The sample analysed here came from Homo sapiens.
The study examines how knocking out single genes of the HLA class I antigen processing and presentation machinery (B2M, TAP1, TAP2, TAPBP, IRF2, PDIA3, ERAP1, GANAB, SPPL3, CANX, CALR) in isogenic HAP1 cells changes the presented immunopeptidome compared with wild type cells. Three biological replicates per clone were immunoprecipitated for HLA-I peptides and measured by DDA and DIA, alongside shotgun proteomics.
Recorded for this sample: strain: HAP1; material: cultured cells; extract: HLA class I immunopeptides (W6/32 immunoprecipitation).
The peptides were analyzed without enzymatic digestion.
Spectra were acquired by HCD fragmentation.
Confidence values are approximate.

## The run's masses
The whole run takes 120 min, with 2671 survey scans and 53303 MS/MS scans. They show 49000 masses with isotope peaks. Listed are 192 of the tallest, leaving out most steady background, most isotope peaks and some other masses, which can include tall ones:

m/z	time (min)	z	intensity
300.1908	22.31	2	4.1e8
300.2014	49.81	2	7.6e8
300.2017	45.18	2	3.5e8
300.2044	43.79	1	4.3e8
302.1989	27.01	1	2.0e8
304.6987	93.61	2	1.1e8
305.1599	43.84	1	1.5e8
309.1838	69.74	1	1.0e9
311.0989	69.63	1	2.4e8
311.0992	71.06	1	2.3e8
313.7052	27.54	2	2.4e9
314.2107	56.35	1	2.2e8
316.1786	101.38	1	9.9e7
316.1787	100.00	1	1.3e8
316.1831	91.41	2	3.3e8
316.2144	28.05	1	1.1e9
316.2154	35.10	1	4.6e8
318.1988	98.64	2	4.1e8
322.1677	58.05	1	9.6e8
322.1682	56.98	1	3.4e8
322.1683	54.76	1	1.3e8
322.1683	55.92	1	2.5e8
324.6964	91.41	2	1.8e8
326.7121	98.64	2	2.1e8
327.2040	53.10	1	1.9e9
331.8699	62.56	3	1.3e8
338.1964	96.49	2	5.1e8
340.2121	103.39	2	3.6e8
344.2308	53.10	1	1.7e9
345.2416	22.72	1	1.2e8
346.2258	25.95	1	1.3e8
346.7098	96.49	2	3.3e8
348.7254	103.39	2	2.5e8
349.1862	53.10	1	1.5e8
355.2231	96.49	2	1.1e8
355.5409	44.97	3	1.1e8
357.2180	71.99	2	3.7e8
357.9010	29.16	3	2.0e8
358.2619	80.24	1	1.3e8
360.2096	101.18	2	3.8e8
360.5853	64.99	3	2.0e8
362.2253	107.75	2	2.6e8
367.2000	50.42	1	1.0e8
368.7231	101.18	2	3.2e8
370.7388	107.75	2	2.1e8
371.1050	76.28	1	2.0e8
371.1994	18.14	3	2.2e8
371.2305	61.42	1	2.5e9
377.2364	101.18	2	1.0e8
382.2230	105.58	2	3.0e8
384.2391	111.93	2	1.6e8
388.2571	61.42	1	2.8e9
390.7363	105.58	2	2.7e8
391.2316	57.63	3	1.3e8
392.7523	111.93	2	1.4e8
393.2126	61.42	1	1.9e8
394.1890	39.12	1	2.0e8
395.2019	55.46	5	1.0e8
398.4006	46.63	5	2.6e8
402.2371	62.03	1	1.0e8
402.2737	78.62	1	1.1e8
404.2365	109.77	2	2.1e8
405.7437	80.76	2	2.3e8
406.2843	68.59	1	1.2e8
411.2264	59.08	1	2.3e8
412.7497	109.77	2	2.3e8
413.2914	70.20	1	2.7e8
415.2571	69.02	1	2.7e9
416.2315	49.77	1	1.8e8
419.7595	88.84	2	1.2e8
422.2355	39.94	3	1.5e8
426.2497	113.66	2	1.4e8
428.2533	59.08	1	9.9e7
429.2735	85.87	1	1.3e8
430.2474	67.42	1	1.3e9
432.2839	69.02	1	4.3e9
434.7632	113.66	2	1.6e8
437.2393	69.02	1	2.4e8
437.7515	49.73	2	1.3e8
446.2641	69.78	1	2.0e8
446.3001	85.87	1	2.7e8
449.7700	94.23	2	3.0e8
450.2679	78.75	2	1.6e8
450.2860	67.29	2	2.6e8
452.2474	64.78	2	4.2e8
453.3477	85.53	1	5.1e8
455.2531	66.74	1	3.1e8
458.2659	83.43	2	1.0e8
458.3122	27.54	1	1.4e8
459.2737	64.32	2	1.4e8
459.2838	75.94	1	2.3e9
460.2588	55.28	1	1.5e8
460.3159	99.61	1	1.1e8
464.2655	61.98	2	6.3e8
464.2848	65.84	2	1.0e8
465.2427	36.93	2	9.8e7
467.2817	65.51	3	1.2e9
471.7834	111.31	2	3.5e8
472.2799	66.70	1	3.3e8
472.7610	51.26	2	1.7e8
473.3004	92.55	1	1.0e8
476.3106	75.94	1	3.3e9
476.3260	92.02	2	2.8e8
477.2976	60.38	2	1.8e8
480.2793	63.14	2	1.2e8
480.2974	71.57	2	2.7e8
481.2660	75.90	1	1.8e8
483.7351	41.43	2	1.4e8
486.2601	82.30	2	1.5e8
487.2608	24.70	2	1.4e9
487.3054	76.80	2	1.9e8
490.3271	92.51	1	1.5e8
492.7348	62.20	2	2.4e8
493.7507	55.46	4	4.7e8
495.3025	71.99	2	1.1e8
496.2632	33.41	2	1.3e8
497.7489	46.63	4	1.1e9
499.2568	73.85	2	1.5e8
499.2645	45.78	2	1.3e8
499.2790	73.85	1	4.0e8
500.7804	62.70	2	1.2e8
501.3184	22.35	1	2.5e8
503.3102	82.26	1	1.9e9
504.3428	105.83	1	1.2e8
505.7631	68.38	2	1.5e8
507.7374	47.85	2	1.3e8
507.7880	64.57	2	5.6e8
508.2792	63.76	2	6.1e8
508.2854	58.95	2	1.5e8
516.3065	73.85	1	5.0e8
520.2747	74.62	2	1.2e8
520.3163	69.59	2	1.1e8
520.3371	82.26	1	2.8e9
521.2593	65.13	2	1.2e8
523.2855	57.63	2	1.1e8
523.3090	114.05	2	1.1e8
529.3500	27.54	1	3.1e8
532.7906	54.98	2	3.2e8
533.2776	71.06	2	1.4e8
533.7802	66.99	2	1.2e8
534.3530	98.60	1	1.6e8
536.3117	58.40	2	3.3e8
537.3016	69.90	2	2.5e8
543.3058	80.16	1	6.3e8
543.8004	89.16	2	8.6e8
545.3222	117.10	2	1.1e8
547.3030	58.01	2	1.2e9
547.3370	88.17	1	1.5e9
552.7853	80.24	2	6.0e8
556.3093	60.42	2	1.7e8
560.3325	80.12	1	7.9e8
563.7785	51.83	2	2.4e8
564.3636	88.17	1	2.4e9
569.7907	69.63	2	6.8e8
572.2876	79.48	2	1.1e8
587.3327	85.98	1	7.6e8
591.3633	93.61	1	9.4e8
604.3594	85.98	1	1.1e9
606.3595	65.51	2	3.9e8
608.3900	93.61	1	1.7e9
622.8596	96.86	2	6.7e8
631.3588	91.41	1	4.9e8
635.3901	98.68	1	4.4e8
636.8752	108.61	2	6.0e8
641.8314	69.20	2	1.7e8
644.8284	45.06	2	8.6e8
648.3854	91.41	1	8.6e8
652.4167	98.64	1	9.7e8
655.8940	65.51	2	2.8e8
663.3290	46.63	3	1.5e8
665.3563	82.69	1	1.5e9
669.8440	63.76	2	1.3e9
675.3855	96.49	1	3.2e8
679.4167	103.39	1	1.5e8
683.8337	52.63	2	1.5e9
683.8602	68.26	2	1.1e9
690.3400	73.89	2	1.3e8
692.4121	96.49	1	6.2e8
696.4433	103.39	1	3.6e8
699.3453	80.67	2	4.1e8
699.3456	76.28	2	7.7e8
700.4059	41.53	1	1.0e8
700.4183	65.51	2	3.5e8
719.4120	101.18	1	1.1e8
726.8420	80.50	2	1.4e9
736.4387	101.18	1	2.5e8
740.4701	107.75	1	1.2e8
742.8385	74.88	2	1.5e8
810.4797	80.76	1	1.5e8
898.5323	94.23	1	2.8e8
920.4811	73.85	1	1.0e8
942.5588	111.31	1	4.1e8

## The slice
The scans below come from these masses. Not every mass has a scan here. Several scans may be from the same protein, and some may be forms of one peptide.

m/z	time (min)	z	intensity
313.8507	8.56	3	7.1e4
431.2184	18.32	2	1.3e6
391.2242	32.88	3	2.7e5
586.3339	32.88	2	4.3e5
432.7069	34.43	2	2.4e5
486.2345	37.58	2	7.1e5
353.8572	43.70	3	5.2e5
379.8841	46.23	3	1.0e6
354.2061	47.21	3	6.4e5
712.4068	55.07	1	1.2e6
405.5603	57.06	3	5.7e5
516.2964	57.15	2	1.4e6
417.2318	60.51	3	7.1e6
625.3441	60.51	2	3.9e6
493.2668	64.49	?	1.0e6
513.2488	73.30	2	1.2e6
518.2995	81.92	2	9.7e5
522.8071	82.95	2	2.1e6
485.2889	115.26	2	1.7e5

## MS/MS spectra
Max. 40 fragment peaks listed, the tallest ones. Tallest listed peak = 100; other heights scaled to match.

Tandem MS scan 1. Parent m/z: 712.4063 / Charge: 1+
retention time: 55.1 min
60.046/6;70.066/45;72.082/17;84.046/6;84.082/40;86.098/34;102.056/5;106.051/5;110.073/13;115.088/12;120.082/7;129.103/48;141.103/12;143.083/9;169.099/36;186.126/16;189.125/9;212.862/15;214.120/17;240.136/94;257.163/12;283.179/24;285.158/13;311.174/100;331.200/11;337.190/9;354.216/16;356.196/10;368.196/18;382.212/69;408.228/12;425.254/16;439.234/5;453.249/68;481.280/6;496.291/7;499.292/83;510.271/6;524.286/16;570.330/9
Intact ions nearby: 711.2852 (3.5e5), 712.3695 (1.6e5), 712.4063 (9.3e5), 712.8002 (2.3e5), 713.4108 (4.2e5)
Ions assigned:
- 189.125: y2 +VA
- 331.200: y4 +AA
- 169.099: b2 +PA
- 240.136: b3 +A
- 311.174: b4 +A
- 382.212: b5 +A
- 453.249: b6 +A
- 524.286: b7 +A
- 141.103: a2
- 283.179: a4
- 354.216: a5
- 425.254: a6
- 496.291: a7
- 115.088: int AA-CO
- 143.083: int AA
- 214.120: int AAA
- 285.158: int AAAA
- 70.066: imm. P
- 72.082: imm. V
Likeliest peptide: PAAAAAAVA [moderate]; PAAAAAAGL [very weak]; PAAAAAAAV [very weak]
Another sequence also explains some of the peaks.

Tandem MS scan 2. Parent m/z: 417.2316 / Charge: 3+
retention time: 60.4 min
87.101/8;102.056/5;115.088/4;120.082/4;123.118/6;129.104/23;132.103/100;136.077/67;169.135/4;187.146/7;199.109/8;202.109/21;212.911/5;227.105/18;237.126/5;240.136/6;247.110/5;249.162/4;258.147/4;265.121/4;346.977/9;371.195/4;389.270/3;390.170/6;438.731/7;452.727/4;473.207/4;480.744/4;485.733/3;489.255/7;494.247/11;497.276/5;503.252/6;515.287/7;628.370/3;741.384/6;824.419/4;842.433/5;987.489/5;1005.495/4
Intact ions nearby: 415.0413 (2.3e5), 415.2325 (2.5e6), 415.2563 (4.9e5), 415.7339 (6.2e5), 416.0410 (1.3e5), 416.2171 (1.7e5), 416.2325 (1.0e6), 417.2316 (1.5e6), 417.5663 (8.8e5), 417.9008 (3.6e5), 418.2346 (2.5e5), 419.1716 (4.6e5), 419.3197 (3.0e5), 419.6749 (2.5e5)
Ions assigned:
- 132.103: y1 +L
- 258.147: b2 +KE
- 515.287: b4 +KE
- 741.384: b6 +PE
- 371.195: b6++
- 452.727: b7++ +Y
- 1005.495: b8 +T
- 503.252: b8++
- 240.136: b2-H2O
- 497.276: b4-H2O
- 987.489: b8-H2O
- 494.247: b8-H2O++
- 199.109: int EP-CO
- 227.105: int EP
- 237.126: int YT-CO
- 247.110: int YT-H2O
- 265.121: int YT
- 390.170: int PEY
- 102.056: imm. E
- 136.077: imm. Y
Likeliest peptide: KEKEPEYTLL [very strong]
Source protein: Double-stranded RNA-binding protein Staufen homolog 1 (STAU1, O95793)

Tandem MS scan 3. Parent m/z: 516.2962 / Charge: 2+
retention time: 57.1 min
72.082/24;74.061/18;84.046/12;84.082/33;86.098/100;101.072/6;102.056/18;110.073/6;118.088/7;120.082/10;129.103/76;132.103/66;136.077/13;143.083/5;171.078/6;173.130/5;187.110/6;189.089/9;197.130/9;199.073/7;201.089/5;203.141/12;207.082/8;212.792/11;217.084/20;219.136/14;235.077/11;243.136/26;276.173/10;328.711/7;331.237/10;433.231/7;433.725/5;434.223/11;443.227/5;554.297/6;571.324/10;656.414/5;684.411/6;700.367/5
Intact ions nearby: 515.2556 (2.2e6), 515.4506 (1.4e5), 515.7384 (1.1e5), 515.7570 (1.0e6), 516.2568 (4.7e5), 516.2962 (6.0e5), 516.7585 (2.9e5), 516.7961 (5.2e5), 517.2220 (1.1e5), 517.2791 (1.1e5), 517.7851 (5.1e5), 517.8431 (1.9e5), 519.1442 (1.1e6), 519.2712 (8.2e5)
Ions assigned:
- 132.103: y1 +L
- 571.324: b5
- 684.411: b6 +I
- 243.136: y2-H2O
- 554.297: b5-NH3
- 656.414: a6
- 443.227: int LSQN
- 84.046: imm. E-H2O
- 84.082: imm. K-NH3
- 86.098: imm. L/I
- 101.072: imm. Q
- 102.056: imm. E
Likeliest peptide: KLSQNISEL [strong]
Source protein: Mitotic checkpoint serine/threonine-protein kinase BUB1 beta (BUB1B, O60566)

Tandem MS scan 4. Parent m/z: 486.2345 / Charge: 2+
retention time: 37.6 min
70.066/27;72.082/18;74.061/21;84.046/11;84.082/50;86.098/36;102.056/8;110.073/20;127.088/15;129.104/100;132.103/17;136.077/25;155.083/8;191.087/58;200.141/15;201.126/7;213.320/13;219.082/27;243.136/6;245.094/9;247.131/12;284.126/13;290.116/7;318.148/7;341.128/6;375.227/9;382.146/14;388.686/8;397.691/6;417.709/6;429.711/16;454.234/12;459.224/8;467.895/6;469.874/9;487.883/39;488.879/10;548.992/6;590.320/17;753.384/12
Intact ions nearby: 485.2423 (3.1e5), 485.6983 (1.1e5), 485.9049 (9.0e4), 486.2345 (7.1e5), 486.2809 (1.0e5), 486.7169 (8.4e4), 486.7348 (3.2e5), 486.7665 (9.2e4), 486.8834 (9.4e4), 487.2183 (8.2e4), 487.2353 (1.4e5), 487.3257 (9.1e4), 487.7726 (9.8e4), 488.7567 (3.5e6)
Ions assigned:
- 132.103: y1 +L
- 247.131: y2 +D
- 375.227: y3 +K
- 590.320: y6 +GSA
- 753.384: y7 +Y
- 219.082: b2 +M[Oxidation]A
- 382.146: b3 +Y
- 155.083: b2-CH4SO
- 318.148: b3-CH4SO
- 191.087: a2
- 454.234: precursor-CH4SO++
- 84.082: imm. K-NH3
- 86.098: imm. L/I
- 136.077: imm. Y
Likeliest peptide: M[Oxidation]AYGSAKDL [very strong]
Source protein: STE20-related kinase adapter protein alpha (STRADA, Q7RTN6)

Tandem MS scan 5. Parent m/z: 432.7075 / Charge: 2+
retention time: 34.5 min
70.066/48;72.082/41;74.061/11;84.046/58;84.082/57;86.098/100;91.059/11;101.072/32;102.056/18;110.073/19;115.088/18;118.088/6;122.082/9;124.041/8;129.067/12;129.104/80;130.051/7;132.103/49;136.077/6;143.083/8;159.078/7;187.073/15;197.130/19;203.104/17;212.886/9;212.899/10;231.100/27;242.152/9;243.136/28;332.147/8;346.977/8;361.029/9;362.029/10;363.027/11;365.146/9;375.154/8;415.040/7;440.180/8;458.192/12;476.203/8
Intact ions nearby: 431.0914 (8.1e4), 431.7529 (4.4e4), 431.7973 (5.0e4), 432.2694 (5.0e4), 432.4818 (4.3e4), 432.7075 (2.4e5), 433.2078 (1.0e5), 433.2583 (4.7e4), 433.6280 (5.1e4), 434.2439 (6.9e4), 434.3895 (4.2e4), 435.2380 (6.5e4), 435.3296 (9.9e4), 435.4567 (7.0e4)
Ions assigned:
- 132.103: y1 +L
- 231.100: b2 +TE
- 332.147: b3 +T
- 476.203: b5 +SG
- 242.152: y2-H2O
- 243.136: y2-NH3
- 458.192: b5-H2O
- 74.061: a1
- 203.104: a2
- 375.154: int ETSG
- 84.046: imm. E-H2O
- 86.098: imm. L/I
- 101.072: imm. Q
- 102.056: imm. E
Likeliest peptide: TETSGEQL [very strong]
Source protein: Proline-rich AKT1 substrate 1 (AKT1S1, Q96B36)

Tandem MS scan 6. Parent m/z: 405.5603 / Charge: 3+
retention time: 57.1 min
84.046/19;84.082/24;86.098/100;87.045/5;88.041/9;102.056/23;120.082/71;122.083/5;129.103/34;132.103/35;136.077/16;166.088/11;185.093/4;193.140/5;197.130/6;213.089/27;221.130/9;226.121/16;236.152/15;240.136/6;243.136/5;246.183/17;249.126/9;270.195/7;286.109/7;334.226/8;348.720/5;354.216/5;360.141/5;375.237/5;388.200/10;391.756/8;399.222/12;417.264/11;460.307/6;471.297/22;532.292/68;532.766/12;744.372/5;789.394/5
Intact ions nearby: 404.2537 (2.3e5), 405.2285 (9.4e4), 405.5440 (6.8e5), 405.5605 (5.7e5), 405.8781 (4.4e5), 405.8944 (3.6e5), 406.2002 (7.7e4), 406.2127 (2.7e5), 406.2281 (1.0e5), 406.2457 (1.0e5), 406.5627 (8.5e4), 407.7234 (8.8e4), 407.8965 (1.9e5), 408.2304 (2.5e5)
Ions assigned:
- 246.183: y2 +KV
- 471.297: y4 +PQ
- 236.152: y4++
- 270.195: b2 +RL
- 417.264: b3 +F
- 532.292: b4 +D
- 744.372: b6 +PD
- 185.093: int DP-CO
- 213.089: int DP
- 226.121: int PQ
- 354.216: int PQK
- 84.046: imm. Q-NH3
- 84.082: imm. K-NH3
- 86.098: imm. L/I
- 88.041: imm. D
- 120.082: imm. F
Likeliest peptide: RLFDPDPQKV [very strong]
Source protein: Armadillo repeat-containing protein 8 (ARMC8, Q8IUR7)

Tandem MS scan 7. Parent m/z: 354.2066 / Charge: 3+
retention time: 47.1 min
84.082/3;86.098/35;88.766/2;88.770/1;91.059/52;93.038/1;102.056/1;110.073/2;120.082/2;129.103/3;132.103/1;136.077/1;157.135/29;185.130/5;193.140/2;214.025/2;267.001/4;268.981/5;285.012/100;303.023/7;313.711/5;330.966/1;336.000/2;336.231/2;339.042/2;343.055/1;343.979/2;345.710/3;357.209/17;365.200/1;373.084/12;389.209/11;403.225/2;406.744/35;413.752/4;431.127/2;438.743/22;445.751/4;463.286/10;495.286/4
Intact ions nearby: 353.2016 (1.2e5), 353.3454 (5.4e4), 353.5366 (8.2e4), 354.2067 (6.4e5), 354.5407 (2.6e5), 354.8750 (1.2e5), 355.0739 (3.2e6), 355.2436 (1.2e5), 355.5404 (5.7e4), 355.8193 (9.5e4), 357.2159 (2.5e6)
Ions assigned:
- 345.710: y5++
- 403.225: y6++ +D
- 438.743: y7++ +A
- 495.286: y8++ +L
- 185.130: b2 +AL
- 313.711: y5-CH4SO++
- 406.744: y7-CH4SO++
- 463.286: y8-CH4SO++
- 157.135: a2
- 86.098: imm. L/I
Likeliest peptide: ALADRM[Oxidation]LRV [very strong]
Source protein: Cyclin-O (CCNO, P22674)

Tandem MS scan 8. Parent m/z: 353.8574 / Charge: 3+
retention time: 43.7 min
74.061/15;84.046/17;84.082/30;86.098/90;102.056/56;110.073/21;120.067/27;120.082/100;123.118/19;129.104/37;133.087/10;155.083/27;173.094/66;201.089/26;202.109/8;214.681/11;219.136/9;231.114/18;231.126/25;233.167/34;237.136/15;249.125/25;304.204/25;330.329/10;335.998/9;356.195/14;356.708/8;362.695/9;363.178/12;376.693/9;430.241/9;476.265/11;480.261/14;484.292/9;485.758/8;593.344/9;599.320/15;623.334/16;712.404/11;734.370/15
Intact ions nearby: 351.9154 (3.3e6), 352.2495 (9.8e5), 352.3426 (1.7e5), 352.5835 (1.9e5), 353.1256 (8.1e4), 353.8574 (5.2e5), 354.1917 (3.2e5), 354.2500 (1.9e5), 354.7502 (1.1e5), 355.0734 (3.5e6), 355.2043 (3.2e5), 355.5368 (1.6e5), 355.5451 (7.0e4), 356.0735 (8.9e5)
Ions assigned:
- 120.067: y1 +T
- 219.136: y2 +V
- 356.195: y3 +H
- 484.292: y4 +K
- 599.320: y5 +D
- 712.404: y6 +L
- 356.708: y6++
- 430.241: y7++ +F
- 201.089: b2 +AE
- 102.056: y1-H2O
- 485.758: y8-H2O++
- 173.094: a2
- 237.136: int HV
- 480.261: int DKHV
- 74.061: imm. T
- 84.046: imm. E-H2O
- 84.082: imm. K-NH3
- 86.098: imm. L/I
- 110.073: imm. H
- 120.082: imm. F
Likeliest peptide: AEFLDKHVT [very strong]
Source protein: Squalene synthase (FDFT1, P37268)

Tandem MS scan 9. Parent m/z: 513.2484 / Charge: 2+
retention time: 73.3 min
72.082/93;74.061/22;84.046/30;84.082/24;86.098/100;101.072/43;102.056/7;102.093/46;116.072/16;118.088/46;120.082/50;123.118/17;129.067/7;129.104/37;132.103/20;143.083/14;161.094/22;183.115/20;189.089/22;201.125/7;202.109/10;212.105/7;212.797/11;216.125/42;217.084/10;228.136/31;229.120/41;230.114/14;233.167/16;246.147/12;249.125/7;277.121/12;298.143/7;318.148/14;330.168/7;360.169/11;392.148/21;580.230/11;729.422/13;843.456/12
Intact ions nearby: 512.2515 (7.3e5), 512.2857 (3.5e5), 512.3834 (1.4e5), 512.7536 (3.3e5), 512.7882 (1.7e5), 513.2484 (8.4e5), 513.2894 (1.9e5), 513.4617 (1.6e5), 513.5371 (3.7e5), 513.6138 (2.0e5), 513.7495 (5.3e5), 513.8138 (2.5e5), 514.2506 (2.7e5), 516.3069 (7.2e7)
Ions assigned:
- 118.088: y1 +V
- 246.147: y2 +Q
- 189.089: b2 +ST
- 580.230: b5 +FED
- 228.136: y2-H2O
- 229.120: y2-NH3
- 330.168: y3-NH3
- 318.148: b3-H2O
- 161.094: a2
- 392.148: int FED
- 72.082: imm. V
- 74.061: imm. T
- 84.046: imm. E-H2O
- 101.072: imm. Q
- 102.056: imm. E
- 120.082: imm. F
Likeliest peptide: STFEDVTQV [very strong]
Source protein: Src substrate cortactin (CTTN, Q14247)

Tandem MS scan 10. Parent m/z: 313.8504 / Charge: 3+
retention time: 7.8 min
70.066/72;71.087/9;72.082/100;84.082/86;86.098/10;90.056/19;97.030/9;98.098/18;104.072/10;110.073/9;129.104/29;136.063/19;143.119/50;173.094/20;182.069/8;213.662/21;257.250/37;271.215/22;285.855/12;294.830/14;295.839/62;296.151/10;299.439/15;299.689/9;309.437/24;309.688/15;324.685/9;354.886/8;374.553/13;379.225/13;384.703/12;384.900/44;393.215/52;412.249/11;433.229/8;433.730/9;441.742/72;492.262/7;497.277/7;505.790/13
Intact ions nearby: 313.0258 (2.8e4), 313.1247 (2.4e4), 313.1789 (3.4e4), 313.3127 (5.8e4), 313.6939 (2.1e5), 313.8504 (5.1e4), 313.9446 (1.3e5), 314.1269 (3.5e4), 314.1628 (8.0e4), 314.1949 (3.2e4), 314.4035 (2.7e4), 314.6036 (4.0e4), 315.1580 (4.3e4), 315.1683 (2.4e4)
Ions assigned: none made
Likeliest peptide: no confident match

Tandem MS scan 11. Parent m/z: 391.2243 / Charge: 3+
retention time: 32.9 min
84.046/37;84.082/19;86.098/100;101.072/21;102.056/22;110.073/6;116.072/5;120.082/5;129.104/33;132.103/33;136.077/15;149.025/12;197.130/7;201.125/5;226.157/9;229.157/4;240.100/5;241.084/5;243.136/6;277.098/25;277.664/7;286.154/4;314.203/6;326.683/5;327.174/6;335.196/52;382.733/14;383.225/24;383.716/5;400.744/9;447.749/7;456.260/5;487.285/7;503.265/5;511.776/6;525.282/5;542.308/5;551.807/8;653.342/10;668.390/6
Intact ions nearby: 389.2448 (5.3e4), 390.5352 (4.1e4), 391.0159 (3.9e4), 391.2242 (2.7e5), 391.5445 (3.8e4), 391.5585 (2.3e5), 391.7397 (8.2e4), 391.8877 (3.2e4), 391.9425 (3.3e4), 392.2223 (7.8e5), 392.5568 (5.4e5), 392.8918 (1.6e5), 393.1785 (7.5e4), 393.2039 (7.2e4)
Ions assigned:
- 132.103: y1 +L
- 286.154: b2 +RE
- 542.308: b4 +KQ
- 456.260: b7++ +LQQ
- 243.136: y2-H2O
- 525.282: b4-NH3
- 383.225: b6-H2O++
- 383.716: b6-NH3++
- 447.749: b7-NH3++
- 511.776: b8-H2O++
- 84.046: imm. E-H2O
- 84.082: imm. K-NH3
- 86.098: imm. L/I
- 101.072: imm. Q
- 102.056: imm. E
Likeliest peptide: REKQLQQEL [very strong]
Source protein: Histone deacetylase 9 (HDAC9, Q9UKV0)

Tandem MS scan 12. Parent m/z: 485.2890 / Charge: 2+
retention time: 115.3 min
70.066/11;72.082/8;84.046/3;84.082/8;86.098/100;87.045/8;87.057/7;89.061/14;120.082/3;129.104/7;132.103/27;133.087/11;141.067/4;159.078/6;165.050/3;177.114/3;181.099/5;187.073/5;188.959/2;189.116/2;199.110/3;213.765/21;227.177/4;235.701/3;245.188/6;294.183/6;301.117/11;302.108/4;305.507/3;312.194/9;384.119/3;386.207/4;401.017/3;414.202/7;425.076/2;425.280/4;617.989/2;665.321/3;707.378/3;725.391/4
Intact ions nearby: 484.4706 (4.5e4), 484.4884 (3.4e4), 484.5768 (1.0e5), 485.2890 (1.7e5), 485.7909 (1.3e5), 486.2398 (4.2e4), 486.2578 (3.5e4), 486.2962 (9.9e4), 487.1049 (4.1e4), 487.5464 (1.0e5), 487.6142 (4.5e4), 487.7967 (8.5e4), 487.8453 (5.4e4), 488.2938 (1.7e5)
Ions assigned:
- 132.103: y1 +L
- 245.188: y2 +I
- 187.073: b2 +GE
- 301.117: b3 +N
- 414.202: b4 +L
- 725.391: b7 +PTI
- 227.177: y2-H2O
- 707.378: b7-H2O
- 159.078: a2
- 386.207: a4
- 181.099: int PT-H2O
- 199.110: int PT
- 294.183: int LPT-H2O
- 312.194: int LPT
- 425.280: int LPTI
- 70.066: imm. P
- 84.046: imm. E-H2O
- 86.098: imm. L/I
- 87.057: imm. N
Likeliest peptide: GENLPTIIL [moderate]; ADVQTPLII [very weak]
Another sequence also explains some of the peaks.
Source protein: Protein NPAT (NPAT, Q14207), if the peptide is right

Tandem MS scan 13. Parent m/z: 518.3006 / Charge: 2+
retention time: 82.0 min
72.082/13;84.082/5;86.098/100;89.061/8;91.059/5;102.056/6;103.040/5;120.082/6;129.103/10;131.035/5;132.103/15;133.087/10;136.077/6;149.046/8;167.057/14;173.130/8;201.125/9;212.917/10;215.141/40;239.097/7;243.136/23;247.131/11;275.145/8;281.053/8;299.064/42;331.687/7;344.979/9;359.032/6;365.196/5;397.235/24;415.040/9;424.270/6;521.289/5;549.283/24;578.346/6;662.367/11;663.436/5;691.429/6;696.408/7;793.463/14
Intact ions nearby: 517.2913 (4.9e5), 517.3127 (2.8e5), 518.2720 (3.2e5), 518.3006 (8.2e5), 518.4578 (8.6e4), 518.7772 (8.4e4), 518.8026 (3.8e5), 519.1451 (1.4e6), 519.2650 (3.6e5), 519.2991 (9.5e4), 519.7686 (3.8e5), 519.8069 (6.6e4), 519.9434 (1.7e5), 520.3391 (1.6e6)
Ions assigned:
- 132.103: y1 +L
- 696.408: y6
- 793.463: y7 +P
- 397.235: y7++
- 243.136: b2 +IE
- 215.141: a2
- 173.130: int SI-CO
- 201.125: int SI
- 365.196: int INH
- 549.283: int PSINH
- 662.367: int PSINHI
- 86.098: imm. L/I
- 102.056: imm. E
Likeliest peptide: IEPSINHIL [weak]; IEPLHNLSL [very weak]
Another sequence also explains some of the peaks.
Source protein: Mitotic checkpoint serine/threonine-protein kinase BUB1 beta (BUB1B, O60566), if the peptide is right

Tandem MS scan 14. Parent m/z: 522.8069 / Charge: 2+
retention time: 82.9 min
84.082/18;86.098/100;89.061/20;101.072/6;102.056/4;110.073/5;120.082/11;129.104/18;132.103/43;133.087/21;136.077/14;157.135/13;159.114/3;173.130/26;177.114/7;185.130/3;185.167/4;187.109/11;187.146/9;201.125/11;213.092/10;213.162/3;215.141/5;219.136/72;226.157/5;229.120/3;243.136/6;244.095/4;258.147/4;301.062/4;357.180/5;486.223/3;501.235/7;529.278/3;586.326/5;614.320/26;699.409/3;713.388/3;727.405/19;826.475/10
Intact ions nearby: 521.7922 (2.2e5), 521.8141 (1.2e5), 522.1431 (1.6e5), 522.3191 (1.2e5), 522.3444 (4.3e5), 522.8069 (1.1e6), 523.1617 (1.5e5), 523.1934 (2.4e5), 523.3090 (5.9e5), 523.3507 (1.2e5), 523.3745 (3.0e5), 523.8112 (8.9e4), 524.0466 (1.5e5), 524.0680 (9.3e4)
Ions assigned:
- 132.103: y1 +L
- 219.136: y2 +S
- 258.147: b2 +KE
- 501.235: b4 +DQ
- 614.320: b5 +I
- 727.405: b6 +L
- 826.475: b7 +V
- 201.125: y2-H2O
- 586.326: a5
- 699.409: a6
- 159.114: int VS-CO
- 185.167: int LV-CO
- 187.109: int VS
- 213.162: int LV
- 244.095: int DQ
- 357.180: int DQI
- 486.223: int EDQI
- 84.082: imm. K-NH3
- 86.098: imm. L/I
- 101.072: imm. Q
- 102.056: imm. E
Likeliest peptide: KEDQILVSL [very strong]
Source protein: TBC1 domain family member 5 (TBC1D5, Q92609)

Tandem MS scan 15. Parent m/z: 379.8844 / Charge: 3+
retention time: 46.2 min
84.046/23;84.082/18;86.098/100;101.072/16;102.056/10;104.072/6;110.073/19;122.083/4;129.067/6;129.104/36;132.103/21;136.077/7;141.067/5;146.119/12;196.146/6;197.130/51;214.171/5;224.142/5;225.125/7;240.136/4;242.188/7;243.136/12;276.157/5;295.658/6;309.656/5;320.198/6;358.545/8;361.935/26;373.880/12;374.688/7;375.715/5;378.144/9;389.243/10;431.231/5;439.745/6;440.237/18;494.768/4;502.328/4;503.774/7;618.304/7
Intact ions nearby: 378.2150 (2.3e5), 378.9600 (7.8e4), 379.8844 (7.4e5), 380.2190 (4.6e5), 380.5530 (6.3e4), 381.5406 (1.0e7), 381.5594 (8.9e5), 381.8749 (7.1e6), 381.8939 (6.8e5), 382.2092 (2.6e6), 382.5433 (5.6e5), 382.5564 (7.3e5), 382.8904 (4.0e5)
Ions assigned:
- 132.103: y1 +L
- 389.243: y3 +KE
- 502.328: y4 +I
- 320.198: y5++ +H
- 503.774: b8++
- 243.136: y2-H2O
- 375.715: y6-H2O++
- 439.745: y7-H2O++
- 440.237: y7-NH3++
- 224.142: b2-H2O
- 225.125: b2-NH3
- 618.304: b5-H2O
- 309.656: b5-H2O++
- 494.768: b8-H2O++
- 101.072: a1
- 373.880: precursor-H2O+++
- 242.188: int IK
- 84.046: imm. E-H2O
- 84.082: imm. K-NH3
- 86.098: imm. L/I
- 102.056: imm. E
- 110.073: imm. H
Likeliest peptide: QLQEHIKEL [very strong]
Source protein: Histone deacetylase 9 (HDAC9, Q9UKV0)

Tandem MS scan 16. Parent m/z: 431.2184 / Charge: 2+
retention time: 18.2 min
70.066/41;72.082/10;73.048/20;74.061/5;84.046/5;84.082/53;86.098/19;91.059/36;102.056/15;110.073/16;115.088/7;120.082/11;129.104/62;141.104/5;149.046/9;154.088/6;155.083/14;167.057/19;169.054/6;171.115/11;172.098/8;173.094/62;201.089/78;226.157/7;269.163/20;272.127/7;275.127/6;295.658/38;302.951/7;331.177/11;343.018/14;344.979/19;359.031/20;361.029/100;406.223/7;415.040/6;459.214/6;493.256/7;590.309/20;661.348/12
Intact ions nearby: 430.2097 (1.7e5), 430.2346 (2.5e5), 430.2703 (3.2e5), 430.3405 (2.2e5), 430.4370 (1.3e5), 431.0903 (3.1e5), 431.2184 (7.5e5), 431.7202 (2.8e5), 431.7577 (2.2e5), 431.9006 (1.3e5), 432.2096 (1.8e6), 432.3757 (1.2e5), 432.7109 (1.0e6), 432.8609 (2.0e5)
Ions assigned:
- 269.163: y2 +HL
- 406.223: y3 +H
- 493.256: y4 +S
- 590.309: y5 +P
- 295.658: y5++
- 661.348: y6 +A
- 331.177: y6++
- 201.089: b2 +AE
- 272.127: b3 +A
- 173.094: a2
- 275.127: int HH
- 459.214: int PSHH
- 70.066: imm. P
- 84.046: imm. E-H2O
- 86.098: imm. L/I
- 102.056: imm. E
- 110.073: imm. H
Likeliest peptide: AEAPSHHL [very strong]
Source protein: TBC1 domain family member 5 (TBC1D5, Q92609)

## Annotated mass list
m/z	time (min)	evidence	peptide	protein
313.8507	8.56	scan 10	not assigned	-
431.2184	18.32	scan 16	AEAPSHHL	TBC1D5
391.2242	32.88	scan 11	REKQLQQEL	HDAC9
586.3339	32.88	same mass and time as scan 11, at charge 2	REKQLQQEL	HDAC9
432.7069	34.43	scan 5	TETSGEQL	AKT1S1
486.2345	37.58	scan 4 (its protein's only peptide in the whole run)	M[Oxidation]AYGSAKDL	STRADA (rests on one peptide)
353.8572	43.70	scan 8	AEFLDKHVT	FDFT1
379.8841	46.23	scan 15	QLQEHIKEL	HDAC9
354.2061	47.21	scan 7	ALADRM[Oxidation]LRV	CCNO
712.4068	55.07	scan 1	PAAAAAAVA (uncertain)	-
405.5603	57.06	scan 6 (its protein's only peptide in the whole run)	RLFDPDPQKV	ARMC8 (rests on one peptide)
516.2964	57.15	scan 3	KLSQNISEL	BUB1B
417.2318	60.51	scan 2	KEKEPEYTLL	STAU1
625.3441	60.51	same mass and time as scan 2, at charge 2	KEKEPEYTLL	STAU1
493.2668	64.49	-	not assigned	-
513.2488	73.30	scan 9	STFEDVTQV	CTTN
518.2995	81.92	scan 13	IEPSINHIL (uncertain)	BUB1B, if the peptide is right
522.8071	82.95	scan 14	KEDQILVSL	TBC1D5
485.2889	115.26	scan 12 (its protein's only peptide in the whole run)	GENLPTIIL (uncertain)	NPAT, if the peptide is right (rests on one peptide)

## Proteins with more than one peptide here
- Scans 11 and 15: 2 peptides of Histone deacetylase 9 (HDAC9, Q9UKV0). These scans cover residues 42-50 and 82-90 of its 1011 residues.
- Scans 14 and 16: 2 peptides of TBC1 domain family member 5 (TBC1D5, Q92609). These scans cover residues 501-508 and 631-639 of its 795 residues.